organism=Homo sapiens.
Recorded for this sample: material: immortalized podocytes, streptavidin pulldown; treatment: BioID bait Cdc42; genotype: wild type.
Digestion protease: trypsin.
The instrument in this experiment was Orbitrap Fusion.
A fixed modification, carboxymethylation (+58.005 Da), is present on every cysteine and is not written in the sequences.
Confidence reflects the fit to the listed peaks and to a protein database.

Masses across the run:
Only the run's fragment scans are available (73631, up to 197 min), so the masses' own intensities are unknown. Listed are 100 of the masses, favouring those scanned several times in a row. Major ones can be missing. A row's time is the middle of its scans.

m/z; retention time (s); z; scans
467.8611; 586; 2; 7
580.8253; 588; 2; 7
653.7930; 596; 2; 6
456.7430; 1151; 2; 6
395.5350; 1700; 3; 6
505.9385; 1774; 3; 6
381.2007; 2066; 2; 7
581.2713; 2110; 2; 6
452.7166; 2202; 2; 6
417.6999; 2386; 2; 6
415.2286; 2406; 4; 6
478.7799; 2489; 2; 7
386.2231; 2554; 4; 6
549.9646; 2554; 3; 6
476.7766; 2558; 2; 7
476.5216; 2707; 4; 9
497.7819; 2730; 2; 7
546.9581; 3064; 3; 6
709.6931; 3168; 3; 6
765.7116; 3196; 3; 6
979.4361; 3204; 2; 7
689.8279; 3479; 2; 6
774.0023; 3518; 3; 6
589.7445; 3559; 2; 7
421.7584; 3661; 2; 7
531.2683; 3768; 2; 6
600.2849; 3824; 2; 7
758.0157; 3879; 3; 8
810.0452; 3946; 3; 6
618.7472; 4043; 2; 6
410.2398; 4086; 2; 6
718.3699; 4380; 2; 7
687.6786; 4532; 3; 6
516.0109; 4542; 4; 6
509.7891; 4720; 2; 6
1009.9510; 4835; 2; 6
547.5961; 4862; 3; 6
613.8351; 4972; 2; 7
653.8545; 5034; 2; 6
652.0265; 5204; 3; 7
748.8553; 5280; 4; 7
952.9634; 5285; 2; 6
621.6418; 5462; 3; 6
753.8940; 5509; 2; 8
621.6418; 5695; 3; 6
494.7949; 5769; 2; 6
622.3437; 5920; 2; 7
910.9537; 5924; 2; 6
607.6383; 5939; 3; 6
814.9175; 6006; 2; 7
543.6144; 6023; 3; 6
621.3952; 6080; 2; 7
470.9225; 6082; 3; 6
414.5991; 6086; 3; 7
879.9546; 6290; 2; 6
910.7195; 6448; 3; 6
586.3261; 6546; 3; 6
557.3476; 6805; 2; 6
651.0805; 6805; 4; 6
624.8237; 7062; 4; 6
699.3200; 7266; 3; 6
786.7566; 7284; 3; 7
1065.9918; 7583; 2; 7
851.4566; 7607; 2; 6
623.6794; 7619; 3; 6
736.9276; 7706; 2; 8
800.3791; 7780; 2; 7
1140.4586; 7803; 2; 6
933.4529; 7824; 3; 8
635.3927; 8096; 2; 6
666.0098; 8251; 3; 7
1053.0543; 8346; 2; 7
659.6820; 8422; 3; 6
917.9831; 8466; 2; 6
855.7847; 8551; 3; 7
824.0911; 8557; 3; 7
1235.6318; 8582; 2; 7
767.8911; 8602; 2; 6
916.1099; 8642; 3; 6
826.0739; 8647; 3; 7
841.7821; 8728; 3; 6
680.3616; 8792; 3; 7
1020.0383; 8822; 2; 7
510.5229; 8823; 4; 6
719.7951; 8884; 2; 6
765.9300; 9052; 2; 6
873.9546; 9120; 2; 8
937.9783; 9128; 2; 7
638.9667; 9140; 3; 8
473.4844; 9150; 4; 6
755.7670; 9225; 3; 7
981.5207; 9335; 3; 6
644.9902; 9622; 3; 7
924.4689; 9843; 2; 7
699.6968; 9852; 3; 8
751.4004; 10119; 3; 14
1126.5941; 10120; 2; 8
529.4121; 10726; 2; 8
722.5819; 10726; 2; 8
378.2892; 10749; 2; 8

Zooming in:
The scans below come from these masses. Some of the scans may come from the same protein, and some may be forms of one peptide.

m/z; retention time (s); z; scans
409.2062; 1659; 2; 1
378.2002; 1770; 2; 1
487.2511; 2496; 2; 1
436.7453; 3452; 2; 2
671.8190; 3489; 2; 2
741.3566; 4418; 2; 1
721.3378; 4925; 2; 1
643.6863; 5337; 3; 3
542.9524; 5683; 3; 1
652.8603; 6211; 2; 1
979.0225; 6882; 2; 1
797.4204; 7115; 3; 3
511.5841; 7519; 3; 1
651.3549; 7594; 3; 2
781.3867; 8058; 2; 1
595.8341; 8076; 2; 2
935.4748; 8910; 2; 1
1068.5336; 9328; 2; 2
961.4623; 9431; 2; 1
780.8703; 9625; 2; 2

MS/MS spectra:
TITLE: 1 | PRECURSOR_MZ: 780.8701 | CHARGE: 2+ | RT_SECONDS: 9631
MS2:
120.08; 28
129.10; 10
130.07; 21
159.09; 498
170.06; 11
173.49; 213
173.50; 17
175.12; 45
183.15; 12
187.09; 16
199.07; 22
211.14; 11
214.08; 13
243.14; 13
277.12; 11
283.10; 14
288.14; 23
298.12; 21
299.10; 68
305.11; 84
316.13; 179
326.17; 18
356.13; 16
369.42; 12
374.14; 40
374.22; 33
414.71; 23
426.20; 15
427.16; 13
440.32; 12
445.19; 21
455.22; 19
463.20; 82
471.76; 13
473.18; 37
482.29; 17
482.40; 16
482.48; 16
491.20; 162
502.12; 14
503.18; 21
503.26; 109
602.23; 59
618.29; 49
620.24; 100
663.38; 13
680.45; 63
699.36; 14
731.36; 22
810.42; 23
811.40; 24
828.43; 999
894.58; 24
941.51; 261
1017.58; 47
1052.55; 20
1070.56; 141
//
Assigned peaks: 120.08 = immonium F | 159.09 = immonium W | 175.12 = y1 | 183.15 = int LP-CO | 211.14 = int LP | 243.14 = int EL | 277.12 = a2 | 288.14 = int EW-CO | 298.12 = int EW-H2O | 305.11 = b2 | 316.13 = int EW | 326.17 = int PLD | 374.22 = y3 | 414.71 = y7++ | 455.22 = int PLDE | 463.20 = a3 | 473.18 = b3-H2O | 491.20 = b3 | 503.26 = y4 | 602.23 = b4-H2O | 618.29 = y5 | 620.24 = b4 | 810.42 = y7-H2O | 811.40 = y7-NH3 | 828.43 = y7 | 941.51 = y8 | 1052.55 = y9-H2O | 1070.56 = y9
Sequence: [Formyl]-FEWELPLDEAQR [85%]
Protein: Extended synaptotagmin-1 (ESYT1, Q9BSJ8)

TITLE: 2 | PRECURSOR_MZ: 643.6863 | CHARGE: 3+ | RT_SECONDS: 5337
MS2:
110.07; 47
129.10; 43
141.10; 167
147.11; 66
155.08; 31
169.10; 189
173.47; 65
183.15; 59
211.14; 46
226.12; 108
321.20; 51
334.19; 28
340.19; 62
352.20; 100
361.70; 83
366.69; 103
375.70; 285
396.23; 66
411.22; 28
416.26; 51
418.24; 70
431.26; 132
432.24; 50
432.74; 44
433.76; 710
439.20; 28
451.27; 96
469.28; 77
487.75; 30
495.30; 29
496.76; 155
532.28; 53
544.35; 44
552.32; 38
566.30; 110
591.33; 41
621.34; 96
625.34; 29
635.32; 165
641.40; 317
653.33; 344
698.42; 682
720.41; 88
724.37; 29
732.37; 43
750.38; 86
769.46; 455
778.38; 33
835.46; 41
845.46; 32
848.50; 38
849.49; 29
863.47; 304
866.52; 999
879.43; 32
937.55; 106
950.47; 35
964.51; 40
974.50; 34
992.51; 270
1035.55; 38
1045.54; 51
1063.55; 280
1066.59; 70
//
Assigned peaks: 110.07 = immonium H | 129.10 = y1-H2O | 141.10 = int AP-CO | 147.11 = y1 | 155.08 = int GP | 169.10 = int AP | 183.15 = int PL-CO | 211.14 = int PL | 226.12 = int PAG | 321.20 = y6++ | 334.19 = b3-H2O | 340.19 = int PLE | 352.20 = b3 | 366.69 = b7-H2O++ | 375.70 = b7++ | 396.23 = int PLGQ | 431.26 = y4 | 432.24 = b8++ | 433.76 = y9++ | 439.20 = int HVDS | 451.27 = b4 | 469.28 = y10++ | 487.75 = b9-H2O++ | 495.30 = int PLGQV | 496.76 = b9++ | 532.28 = b10++ | 544.35 = y5 | 566.30 = b5 | 635.32 = b6-H2O | 641.40 = y6 | 653.33 = b6 | 698.42 = y7 | 732.37 = b7-H2O | 750.38 = b7 | 769.46 = y8 | 845.46 = b8-H2O | 849.49 = y9-NH3 | 863.47 = b8 | 866.52 = y9 | 937.55 = y10 | 964.51 = a9 | 974.50 = b9-H2O | 992.51 = b9 | 1035.55 = a10 | 1045.54 = b10-H2O | 1063.55 = b10 | 1066.59 = y11
Sequence: LTHVDSPLEAPAGPLGQVK [99%]
Protein: Extended synaptotagmin-1 (ESYT1, Q9BSJ8)

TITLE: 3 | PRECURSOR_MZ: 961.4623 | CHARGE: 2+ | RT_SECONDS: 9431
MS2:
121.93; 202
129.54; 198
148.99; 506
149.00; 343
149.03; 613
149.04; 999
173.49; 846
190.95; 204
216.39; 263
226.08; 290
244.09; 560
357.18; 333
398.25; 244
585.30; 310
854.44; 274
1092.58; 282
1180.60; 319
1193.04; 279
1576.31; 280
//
Assigned peaks: 226.08 = b2-H2O | 244.09 = b2 | 357.18 = b3 | 398.25 = y4 | 585.30 = b5
Sequence: [Formyl]-SQLDLFDDVGTFASGPPK [35%]
Protein: ADP-ribosylation factor GTPase-activating protein 2 (ARFGAP2, Q8N6H7), if the peptide is right

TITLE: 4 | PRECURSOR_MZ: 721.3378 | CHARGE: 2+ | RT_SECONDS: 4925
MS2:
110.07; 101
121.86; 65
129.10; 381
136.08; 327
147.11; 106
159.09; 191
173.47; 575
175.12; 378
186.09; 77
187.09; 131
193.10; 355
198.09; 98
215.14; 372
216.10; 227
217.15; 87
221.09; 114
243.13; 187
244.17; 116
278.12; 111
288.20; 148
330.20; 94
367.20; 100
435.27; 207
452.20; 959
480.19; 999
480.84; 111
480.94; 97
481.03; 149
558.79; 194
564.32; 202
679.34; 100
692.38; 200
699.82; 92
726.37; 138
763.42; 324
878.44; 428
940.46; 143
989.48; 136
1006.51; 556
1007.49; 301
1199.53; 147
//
Assigned peaks: 136.08 = immonium Y | 175.12 = y1 | 193.10 = a2 | 221.09 = b2 | 288.20 = y2 | 435.27 = y3 | 558.79 = y9-H2O++ | 564.32 = y4 | 692.38 = y5 | 763.42 = y6 | 878.44 = y7 | 989.48 = y8-NH3 | 1006.51 = y8
Sequence: GYSQQDAQEFLR [99%]
Protein: Ubiquitin carboxyl-terminal hydrolase 33 (USP33, Q8TEY7)

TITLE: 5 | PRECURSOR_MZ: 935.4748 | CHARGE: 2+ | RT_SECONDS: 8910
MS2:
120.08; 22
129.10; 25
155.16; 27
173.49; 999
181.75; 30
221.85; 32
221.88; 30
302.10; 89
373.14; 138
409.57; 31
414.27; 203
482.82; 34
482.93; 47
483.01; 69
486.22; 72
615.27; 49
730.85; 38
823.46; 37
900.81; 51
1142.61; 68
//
Assigned peaks: 129.10 = y1-H2O | 302.10 = b3 | 373.14 = b4 | 414.27 = y4 | 486.22 = b5 | 615.27 = b6 | 1142.61 = y11
Sequence: [Formyl]-SEGALELADVSNELPGLK [35%]
Protein: RNA cytosine C(5)-methyltransferase NSUN2 (NSUN2, Q08J23), if the peptide is right

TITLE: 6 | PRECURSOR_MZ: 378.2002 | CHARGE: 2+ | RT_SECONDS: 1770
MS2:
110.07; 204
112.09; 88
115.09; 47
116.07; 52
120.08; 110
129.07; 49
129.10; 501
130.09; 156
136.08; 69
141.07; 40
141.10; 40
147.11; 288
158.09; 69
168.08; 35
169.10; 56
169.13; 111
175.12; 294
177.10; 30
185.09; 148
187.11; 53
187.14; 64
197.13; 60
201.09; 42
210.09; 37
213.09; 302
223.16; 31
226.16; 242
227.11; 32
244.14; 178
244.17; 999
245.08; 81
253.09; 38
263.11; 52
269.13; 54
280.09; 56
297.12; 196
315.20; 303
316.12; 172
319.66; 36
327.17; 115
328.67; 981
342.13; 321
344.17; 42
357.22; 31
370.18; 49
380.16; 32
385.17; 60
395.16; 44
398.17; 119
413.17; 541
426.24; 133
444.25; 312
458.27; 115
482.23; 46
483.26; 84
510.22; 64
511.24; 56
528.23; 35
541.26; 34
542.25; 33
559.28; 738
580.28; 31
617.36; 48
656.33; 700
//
Assigned peaks: 129.10 = y1-H2O | 130.09 = y1-NH3 | 141.10 = int AP-CO | 147.11 = y1 | 169.10 = int AP | 169.13 = a2 | 185.09 = int PD-CO | 197.13 = b2 | 201.09 = int EA | 213.09 = int PD | 226.16 = y2-H2O | 244.17 = y2 | 245.08 = int DE | 315.20 = y3 | 316.12 = int DEA | 319.66 = y6-H2O++ | 328.67 = y6++ | 342.13 = int PDE | 413.17 = int PDEA | 426.24 = y4-H2O | 444.25 = y4 | 510.22 = int PDEAP | 541.26 = y5-H2O | 542.25 = y5-NH3 | 559.28 = y5 | 656.33 = y6
Sequence: VPDEAPK [99%]
Protein: Metalloreductase STEAP3 (STEAP3, Q658P3)

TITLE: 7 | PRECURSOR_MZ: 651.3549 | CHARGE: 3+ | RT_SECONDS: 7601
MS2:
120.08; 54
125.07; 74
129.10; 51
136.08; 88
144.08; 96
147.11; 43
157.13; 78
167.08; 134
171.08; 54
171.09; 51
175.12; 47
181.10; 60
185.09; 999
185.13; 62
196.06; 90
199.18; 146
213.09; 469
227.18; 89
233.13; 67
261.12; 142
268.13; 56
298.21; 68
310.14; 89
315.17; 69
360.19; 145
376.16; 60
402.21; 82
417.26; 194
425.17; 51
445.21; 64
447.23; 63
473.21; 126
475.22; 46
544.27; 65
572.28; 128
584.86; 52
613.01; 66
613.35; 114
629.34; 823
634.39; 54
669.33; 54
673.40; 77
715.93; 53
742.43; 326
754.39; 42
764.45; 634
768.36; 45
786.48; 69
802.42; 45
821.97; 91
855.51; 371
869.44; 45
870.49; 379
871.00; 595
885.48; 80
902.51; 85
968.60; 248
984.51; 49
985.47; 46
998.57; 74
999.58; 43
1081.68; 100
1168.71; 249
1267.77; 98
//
Assigned peaks: 136.08 = immonium Y | 175.12 = y1 | 185.09 = a2 | 199.18 = int LL-CO | 213.09 = b2 | 227.18 = int LL | 233.13 = int PY-CO | 261.12 = int PY | 310.14 = b3 | 315.17 = y5++ | 360.19 = int PYV | 417.26 = y3 | 425.17 = b4 | 447.23 = int PYVS | 473.21 = int PDPY | 475.22 = int DPYV | 572.28 = int PDPYV | 584.86 = y10++ | 613.01 = y16+++ | 613.35 = y16+++ isotope | 629.34 = y5 | 634.39 = y11++ | 669.33 = int PPDPYV | 673.40 = int PYVSLL | 715.93 = y12++ | 742.43 = y6 | 764.45 = y13++ | 821.97 = y14++ | 855.51 = y7 | 870.49 = y15++ | 871.00 = y15++ isotope | 968.60 = y8 | 1081.68 = y9 | 1168.71 = y10 | 1267.77 = y11
Sequence: DPPDPYVSLLLLPDKNR [99%]
Protein: Extended synaptotagmin-1 (ESYT1, Q9BSJ8)

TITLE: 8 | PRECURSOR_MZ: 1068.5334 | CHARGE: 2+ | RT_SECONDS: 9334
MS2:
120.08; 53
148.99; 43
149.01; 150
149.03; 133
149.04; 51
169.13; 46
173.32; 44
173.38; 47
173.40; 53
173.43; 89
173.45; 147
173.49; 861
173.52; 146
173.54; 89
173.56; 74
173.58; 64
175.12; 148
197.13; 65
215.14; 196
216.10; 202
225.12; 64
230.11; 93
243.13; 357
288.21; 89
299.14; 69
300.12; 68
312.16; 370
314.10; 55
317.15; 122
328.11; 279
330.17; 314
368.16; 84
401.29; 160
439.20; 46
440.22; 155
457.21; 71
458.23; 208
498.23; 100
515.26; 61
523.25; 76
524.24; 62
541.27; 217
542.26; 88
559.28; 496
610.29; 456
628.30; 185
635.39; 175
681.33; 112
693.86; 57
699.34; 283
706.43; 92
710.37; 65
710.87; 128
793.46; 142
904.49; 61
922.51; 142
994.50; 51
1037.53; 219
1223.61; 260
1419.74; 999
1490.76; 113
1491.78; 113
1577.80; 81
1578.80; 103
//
Assigned peaks: 120.08 = immonium F | 169.13 = int PV-CO | 175.12 = y1 | 197.13 = int PV | 215.14 = a2 | 216.10 = int SQ | 225.12 = b2-H2O | 230.11 = int QT | 243.13 = b2 | 288.21 = y2 | 299.14 = int SQT-H2O | 312.16 = b3-H2O | 317.15 = int SQT | 330.17 = b3 | 401.29 = y3 | 440.22 = b4-H2O | 458.23 = b4 | 541.27 = b5-H2O | 559.28 = b5 | 628.30 = b6-H2O | 635.39 = y5 | 699.34 = b7-H2O | 706.43 = y6 | 710.37 = y12++ | 793.46 = y7 | 904.49 = y8-H2O | 922.51 = y8 | 1037.53 = y9 | 1223.61 = y10 | 1419.74 = y12 | 1490.76 = y13 | 1577.80 = y14 | 1578.80 = y14 isotope
Sequence: [Formyl]-TISQTSAPVWDESASFLIR [85%]
Protein: Extended synaptotagmin-1 (ESYT1, Q9BSJ8)

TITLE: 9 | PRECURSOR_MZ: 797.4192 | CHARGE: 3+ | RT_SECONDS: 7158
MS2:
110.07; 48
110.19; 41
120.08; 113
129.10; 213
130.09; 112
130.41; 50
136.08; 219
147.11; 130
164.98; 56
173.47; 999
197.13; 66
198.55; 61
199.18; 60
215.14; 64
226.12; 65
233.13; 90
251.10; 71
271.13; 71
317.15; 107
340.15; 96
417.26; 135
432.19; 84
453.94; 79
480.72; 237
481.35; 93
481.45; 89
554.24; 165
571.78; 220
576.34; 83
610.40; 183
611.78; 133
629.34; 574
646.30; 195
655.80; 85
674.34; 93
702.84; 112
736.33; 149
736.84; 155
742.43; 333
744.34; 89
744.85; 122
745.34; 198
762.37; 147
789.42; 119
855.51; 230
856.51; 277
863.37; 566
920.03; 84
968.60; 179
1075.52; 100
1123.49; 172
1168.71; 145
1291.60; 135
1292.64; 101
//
Relative to scan 7, the neutral mass is about 438.19 Da heavier. Shared peaks include scan 7's y3, y5, y6, y7, y8 and y10. Shifted by that mass: that scan's b4 to 863.37 (b8 here).
Assigned peaks: 136.08 = immonium Y | 317.15 = b6-H2O++ | 417.26 = y3 | 432.19 = b8++ | 480.72 = b9++ | 554.24 = b5 | 576.34 = y10-NH3++ | 611.78 = b11++ | 629.34 = y5 | 646.30 = b12-H2O++ | 702.84 = b13-H2O++ | 742.43 = y6 | 855.51 = y7 | 863.37 = b8 | 968.60 = y8 | 1123.49 = b10 | 1168.71 = y10
Sequence: [Gln->pyro-Glu]-QNGRDPPDPYVSLLLLPDKNR [99%]
Protein: Extended synaptotagmin-1 (ESYT1, Q9BSJ8)

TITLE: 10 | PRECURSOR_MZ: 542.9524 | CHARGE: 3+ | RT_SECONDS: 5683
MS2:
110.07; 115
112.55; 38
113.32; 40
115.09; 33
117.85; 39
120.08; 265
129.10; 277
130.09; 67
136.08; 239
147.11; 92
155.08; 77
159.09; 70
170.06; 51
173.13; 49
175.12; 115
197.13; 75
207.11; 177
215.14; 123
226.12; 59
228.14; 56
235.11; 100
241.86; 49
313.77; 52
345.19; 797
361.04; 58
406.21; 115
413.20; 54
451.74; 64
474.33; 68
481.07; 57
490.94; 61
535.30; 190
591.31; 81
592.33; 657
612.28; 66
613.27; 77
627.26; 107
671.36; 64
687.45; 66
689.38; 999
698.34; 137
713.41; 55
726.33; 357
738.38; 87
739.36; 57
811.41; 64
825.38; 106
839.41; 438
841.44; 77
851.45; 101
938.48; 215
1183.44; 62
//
Assigned peaks: 110.07 = immonium H | 120.08 = immonium F | 155.08 = int PG | 175.12 = y1 | 197.13 = int VP | 345.19 = y7++ | 535.30 = y5 | 592.33 = y6 | 627.26 = b6 | 689.38 = y7 | 726.33 = b7 | 839.41 = b8 | 938.48 = b9
Sequence: LCSAHGVLVPGGFGVR [90%]
Protein: CTP synthase 1 (CTPS1, P17812)

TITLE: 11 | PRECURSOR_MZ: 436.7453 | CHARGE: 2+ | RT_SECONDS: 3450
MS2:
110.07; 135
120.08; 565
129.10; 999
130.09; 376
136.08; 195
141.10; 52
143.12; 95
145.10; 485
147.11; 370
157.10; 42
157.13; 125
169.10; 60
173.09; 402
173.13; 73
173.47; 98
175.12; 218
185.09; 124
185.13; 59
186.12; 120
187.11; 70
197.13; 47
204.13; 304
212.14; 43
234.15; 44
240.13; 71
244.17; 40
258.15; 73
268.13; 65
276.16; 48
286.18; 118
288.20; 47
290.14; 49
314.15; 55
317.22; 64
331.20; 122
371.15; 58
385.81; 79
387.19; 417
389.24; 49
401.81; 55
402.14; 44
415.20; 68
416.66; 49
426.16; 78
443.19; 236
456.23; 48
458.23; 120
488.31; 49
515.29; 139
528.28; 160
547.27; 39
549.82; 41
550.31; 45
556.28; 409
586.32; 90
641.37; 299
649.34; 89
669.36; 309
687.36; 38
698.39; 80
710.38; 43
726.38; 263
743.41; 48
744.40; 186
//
Assigned peaks: 129.10 = y1-H2O | 130.09 = y1-NH3 | 147.11 = y1 | 186.12 = y2-H2O | 187.11 = y2-NH3 | 204.13 = y2 | 314.15 = b2 | 317.22 = y3 | 415.20 = a3 | 426.16 = b3-NH3 | 443.19 = b3 | 528.28 = a4 | 556.28 = b4 | 641.37 = a5 | 669.36 = b5 | 698.39 = a6 | 726.38 = b6
Sequence: [Formyl]-ERELLGK [45%]
Protein: Extended synaptotagmin-1 (ESYT1, Q9BSJ8), if the peptide is right

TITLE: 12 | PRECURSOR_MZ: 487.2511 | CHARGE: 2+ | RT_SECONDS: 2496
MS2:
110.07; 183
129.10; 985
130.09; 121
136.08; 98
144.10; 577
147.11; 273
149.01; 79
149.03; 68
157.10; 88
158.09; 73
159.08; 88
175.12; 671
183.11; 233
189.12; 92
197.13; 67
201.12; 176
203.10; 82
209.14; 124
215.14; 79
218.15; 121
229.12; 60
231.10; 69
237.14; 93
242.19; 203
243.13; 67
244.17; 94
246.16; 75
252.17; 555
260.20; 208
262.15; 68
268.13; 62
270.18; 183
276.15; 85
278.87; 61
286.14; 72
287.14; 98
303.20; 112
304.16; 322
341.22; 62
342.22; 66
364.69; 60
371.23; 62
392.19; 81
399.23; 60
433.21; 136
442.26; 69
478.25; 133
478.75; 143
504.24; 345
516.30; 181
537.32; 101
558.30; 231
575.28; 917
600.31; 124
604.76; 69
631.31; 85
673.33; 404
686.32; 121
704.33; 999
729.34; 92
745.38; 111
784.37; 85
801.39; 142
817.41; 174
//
Assigned peaks: 129.10 = a1 | 157.10 = b1 | 158.09 = y1-NH3 | 175.12 = y1 | 215.14 = int LE-CO | 242.19 = a2 | 243.13 = int LE | 252.17 = b2-H2O | 262.15 = b5-H2O++ | 270.18 = b2 | 287.14 = y2-NH3 | 304.16 = y2 | 371.23 = a3 | 399.23 = b3 | 433.21 = y3 | 478.25 = precursor-H2O++ | 504.24 = y4 | 575.28 = y5 | 686.32 = y6-H2O | 704.33 = y6 | 817.41 = y7
Sequence: [Formyl]-KLEAAEER [85%] / K[Formyl]LEAAEER [5%]
Localization is not certain.
Protein: Stathmin (STMN1, P16949) (or a close relative)

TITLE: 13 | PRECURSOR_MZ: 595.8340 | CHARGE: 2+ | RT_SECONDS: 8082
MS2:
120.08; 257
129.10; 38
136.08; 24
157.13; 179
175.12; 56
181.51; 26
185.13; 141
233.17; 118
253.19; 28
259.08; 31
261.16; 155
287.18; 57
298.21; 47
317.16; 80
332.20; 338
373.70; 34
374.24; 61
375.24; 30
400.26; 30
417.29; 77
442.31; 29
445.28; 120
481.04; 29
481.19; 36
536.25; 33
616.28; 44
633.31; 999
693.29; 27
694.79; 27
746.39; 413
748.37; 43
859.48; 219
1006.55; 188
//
Assigned peaks: 120.08 = immonium F | 157.13 = a2 | 175.12 = y1 | 185.13 = b2 | 233.17 = int LF-CO | 259.08 = int PC | 261.16 = int LF | 317.16 = y5++ | 332.20 = b3 | 373.70 = y6++ | 374.24 = int LFL | 375.24 = y3 | 417.29 = a4 | 445.28 = b4 | 536.25 = y4 | 616.28 = y5-NH3 | 633.31 = y5 | 746.39 = y6 | 859.48 = y7 | 1006.55 = y8
Sequence: ALFLLPCISR [99%]
Protein: Metalloreductase STEAP3 (STEAP3, Q658P3)

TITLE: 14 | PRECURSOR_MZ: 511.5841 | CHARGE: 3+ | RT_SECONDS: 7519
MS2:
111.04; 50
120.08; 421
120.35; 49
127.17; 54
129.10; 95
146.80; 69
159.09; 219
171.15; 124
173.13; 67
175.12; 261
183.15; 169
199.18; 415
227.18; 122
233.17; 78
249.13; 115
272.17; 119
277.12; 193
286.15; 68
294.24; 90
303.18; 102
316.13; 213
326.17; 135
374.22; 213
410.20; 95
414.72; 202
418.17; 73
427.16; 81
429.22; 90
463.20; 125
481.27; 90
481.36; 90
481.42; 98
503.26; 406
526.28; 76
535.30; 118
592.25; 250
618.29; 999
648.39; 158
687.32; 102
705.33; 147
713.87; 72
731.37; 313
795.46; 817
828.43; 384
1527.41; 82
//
Against scan 1, the neutral mass is about 28.00 Da lighter. The peaks in common include that scan's y1, y3, y4, y5, y7 and y7++. Shifted by that mass: that scan's b2 to 277.12, b3 to 463.20, b4 to 592.25.
Assigned peaks: 120.08 = immonium F | 159.09 = immonium W | 175.12 = y1 | 249.13 = a2 | 277.12 = b2 | 286.15 = y2-NH3 | 303.18 = y2 | 316.13 = int EW | 326.17 = int PLD | 374.22 = y3 | 414.72 = y7++ | 429.22 = int WEL | 463.20 = b3 | 503.26 = y4 | 592.25 = b4 | 618.29 = y5 | 687.32 = b5-H2O | 705.33 = b5 | 731.37 = y6 | 828.43 = y7
Sequence: FEWELPLDEAQR [99%]
Protein: Extended synaptotagmin-1 (ESYT1, Q9BSJ8)

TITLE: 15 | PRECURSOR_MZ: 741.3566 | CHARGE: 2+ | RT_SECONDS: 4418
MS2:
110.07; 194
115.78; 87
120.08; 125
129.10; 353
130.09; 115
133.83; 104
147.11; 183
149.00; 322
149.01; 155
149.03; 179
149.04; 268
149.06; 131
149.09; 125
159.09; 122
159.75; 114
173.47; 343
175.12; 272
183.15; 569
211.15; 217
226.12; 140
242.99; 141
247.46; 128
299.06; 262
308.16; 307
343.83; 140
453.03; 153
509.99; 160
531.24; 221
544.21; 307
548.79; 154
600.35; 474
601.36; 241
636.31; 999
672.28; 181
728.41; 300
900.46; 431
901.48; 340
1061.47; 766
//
Assigned peaks: 175.12 = y1 | 308.16 = b3 | 531.24 = y9++ | 544.21 = int PICGD | 600.35 = y5 | 636.31 = y11++ | 728.41 = y6 | 900.46 = y8 | 1061.47 = y9
Sequence: [Gln->pyro-Glu]-QVPICGDQPEAKR [99%]
Protein: Metalloreductase STEAP3 (STEAP3, Q658P3)

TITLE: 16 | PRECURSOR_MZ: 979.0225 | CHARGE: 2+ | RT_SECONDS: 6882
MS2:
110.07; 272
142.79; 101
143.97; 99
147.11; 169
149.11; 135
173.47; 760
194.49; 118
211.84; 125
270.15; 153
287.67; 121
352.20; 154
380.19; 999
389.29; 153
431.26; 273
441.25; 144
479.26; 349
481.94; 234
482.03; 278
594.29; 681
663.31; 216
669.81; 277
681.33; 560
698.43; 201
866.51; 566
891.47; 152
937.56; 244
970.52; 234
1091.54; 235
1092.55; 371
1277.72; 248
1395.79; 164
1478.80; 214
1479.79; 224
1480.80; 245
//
Compared with scan 2, this peptide measures about 27.99 Da heavier. Recurring here: scan 2's y1, y4, y7, y9 and y10. Shifted by that mass: that scan's b3 to 380.19, b4 to 479.26, b5 to 594.29, b6 to 681.33, b8 to 891.47.
Assigned peaks: 110.07 = immonium H | 147.11 = y1 | 352.20 = a3 | 380.19 = b3 | 431.26 = y4 | 479.26 = b4 | 594.29 = b5 | 663.31 = b6-H2O | 681.33 = b6 | 698.43 = y7 | 866.51 = y9 | 891.47 = b8 | 937.56 = y10 | 970.52 = precursor-NH3++ | 1091.54 = b10 | 1478.80 = y15
Sequence: [Formyl]-LTHVDSPLEAPAGPLGQVK [80%] / LT[Formyl]HVDSPLEAPAGPLGQVK [5%]
Localization is not certain.
Protein: Extended synaptotagmin-1 (ESYT1, Q9BSJ8)

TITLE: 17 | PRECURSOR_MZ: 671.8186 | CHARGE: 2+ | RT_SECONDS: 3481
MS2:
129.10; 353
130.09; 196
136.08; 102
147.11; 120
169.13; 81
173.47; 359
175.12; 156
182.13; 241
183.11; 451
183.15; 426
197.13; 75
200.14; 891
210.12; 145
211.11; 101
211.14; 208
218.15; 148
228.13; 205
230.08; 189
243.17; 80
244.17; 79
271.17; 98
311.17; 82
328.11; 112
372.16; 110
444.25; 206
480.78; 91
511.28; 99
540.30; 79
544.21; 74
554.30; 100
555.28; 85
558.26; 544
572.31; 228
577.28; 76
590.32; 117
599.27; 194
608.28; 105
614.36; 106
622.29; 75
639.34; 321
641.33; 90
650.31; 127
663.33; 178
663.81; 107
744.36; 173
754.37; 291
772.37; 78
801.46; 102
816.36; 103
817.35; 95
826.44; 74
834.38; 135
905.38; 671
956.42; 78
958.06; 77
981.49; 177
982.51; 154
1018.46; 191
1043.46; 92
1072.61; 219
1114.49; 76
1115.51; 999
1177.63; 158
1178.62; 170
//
Assigned peaks: 129.10 = y1-H2O | 130.09 = y1-NH3 | 147.11 = y1 | 169.13 = int VP-CO | 183.15 = int PI-CO | 197.13 = int VP | 200.14 = a2 | 210.12 = b2-H2O | 211.11 = b2-NH3 | 211.14 = int PI | 218.15 = y2 | 228.13 = b2 | 372.16 = int PIC | 444.25 = y4 | 544.21 = int PICGD | 554.30 = y5-H2O | 555.28 = y5-NH3 | 558.26 = y10++ | 572.31 = y5 | 599.27 = y11-NH3++ | 744.36 = y7 | 905.38 = y8 | 1018.46 = y9 | 1115.51 = y10
Sequence: QVPICGDQPEAK [99%]
Protein: Metalloreductase STEAP3 (STEAP3, Q658P3)

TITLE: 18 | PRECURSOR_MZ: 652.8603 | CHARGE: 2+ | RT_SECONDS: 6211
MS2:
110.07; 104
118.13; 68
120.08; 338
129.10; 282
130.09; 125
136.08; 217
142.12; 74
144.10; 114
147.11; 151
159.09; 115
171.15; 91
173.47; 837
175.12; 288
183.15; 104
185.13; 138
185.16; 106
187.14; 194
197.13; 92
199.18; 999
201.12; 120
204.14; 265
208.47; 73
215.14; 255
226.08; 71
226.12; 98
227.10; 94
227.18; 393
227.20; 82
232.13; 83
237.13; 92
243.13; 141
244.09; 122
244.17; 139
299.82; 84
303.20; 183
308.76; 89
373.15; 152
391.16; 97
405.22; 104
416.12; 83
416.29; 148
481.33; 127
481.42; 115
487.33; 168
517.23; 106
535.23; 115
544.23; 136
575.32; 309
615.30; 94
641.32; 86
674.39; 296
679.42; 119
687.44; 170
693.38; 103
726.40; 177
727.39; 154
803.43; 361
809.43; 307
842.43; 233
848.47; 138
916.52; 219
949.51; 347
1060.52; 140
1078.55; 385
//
Assigned peaks: 129.10 = y1-H2O | 130.09 = y1-NH3 | 147.11 = y1 | 199.18 = a2 | 204.14 = y2 | 227.18 = b2 | 303.20 = y3 | 416.29 = y4 | 487.33 = y5 | 687.44 = y7 | 848.47 = y8 | 949.51 = y9 | 1060.52 = y10-H2O | 1078.55 = y10
Sequence: LLETCSIALVGK [99%]
Protein: CTP synthase 1 (CTPS1, P17812)
Likely interfering peptide: ENFLEVGTLER (2+), giving 175.12 = y1 | 244.09 = b2 | 391.16 = b3 | 575.32 = y5 | 674.39 = y6 | 803.43 = y7 | 916.52 = y8

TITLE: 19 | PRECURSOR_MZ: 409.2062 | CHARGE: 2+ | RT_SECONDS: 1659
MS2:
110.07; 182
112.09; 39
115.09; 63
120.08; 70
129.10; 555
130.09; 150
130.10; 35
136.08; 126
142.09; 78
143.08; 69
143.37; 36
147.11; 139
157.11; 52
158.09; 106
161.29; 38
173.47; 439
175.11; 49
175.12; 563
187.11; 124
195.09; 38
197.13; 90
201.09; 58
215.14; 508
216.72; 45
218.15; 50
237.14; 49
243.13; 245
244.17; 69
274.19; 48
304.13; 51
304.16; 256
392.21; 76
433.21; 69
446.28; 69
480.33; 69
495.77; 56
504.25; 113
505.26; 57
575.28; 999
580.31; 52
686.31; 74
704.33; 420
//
Compared with scan 12, this peptide measures about 156.09 Da lighter. The peaks in common include scan 12's y1, y2, y3, y4, y5 and y6. Moved by the same mass: that scan's b3 to 243.13 (b2 here).
Assigned peaks: 112.09 = immonium R-NH3 | 115.09 = int AA-CO | 143.08 = int AA | 157.11 = y1-H2O | 158.09 = y1-NH3 | 175.12 = y1 | 201.09 = int EA | 215.14 = a2 | 243.13 = b2 | 304.16 = y2 | 433.21 = y3 | 504.25 = y4 | 575.28 = y5 | 686.31 = y6-H2O | 704.33 = y6
Sequence: LEAAEER [75%] / IEAAEER [25%]
Mass alone cannot separate the I and L versions.
Protein: Stathmin (STMN1, P16949) (or a close relative)

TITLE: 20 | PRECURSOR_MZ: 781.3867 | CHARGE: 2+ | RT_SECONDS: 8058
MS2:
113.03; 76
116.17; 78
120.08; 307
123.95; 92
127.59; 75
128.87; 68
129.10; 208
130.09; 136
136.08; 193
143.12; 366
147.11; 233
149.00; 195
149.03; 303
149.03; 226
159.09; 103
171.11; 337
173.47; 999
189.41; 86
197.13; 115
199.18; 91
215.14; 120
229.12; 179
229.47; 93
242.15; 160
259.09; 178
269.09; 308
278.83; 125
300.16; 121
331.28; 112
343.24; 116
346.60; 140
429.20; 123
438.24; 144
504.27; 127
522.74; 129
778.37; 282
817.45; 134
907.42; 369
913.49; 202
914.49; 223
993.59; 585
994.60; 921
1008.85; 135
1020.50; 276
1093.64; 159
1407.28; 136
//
Assigned peaks: 129.10 = y1-H2O | 130.09 = y1-NH3 | 143.12 = a2 | 147.11 = y1 | 171.11 = b2 | 300.16 = b3 | 429.20 = b4 | 504.27 = y4 | 778.37 = y6 | 907.42 = y7 | 1020.50 = y8
Sequence: AVEELLECLDLEK [99%]
Protein: Unconventional myosin-XVIIIa (MYO18A, Q92614)

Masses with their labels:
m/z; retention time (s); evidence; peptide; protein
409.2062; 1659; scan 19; LEAAEER (I or L uncertain); STMN1 (or a close relative)
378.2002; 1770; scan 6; VPDEAPK; STEAP3
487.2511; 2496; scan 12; [Formyl]-KLEAAEER (site uncertain); STMN1 (or a close relative)
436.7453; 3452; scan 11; [Formyl]-ERELLGK (only a guess); ESYT1, if the peptide is right
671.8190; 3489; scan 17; QVPICGDQPEAK; STEAP3
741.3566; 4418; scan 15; [Gln->pyro-Glu]-QVPICGDQPEAKR; STEAP3
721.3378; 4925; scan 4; GYSQQDAQEFLR; USP33
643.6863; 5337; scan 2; LTHVDSPLEAPAGPLGQVK; ESYT1
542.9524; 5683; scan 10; LCSAHGVLVPGGFGVR; CTPS1
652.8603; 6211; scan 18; LLETCSIALVGK; CTPS1
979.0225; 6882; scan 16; [Formyl]-LTHVDSPLEAPAGPLGQVK (site uncertain); ESYT1
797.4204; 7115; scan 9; [Gln->pyro-Glu]-QNGRDPPDPYVSLLLLPDKNR; ESYT1
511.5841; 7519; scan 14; FEWELPLDEAQR; ESYT1
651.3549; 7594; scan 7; DPPDPYVSLLLLPDKNR; ESYT1
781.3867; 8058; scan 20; AVEELLECLDLEK; MYO18A
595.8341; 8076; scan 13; ALFLLPCISR; STEAP3
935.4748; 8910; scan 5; [Formyl]-SEGALELADVSNELPGLK (only a guess); NSUN2, if the peptide is right
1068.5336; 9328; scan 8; [Formyl]-TISQTSAPVWDESASFLIR; ESYT1
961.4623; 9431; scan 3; [Formyl]-SQLDLFDDVGTFASGPPK (only a guess); ARFGAP2, if the peptide is right
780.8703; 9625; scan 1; [Formyl]-FEWELPLDEAQR; ESYT1

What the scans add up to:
- Scans 1, 2, 7, 8, 9, 14 and 16: 5 peptides of Extended synaptotagmin-1 (ESYT1, Q9BSJ8). These scans cover residues 836-854, 958-976, 1000-1020 and 1041-1052 of its 1104 residues. Scan 11 may belong here too.
- Scans 6, 13, 15 and 17: 4 peptides of Metalloreductase STEAP3 (STEAP3, Q658P3). These scans cover residues 24-30, 164-176 and 447-456 of its 488 residues.
- Scans 10 and 18: 2 peptides of CTP synthase 1 (CTPS1, P17812). These scans cover residues 295-306 and 361-376 of its 591 residues.
- Scans 12 and 19: 2 peptides of Stathmin (STMN1, P16949). These scans cover residues 53-60 of its 149 residues. Each could also come from a close relative.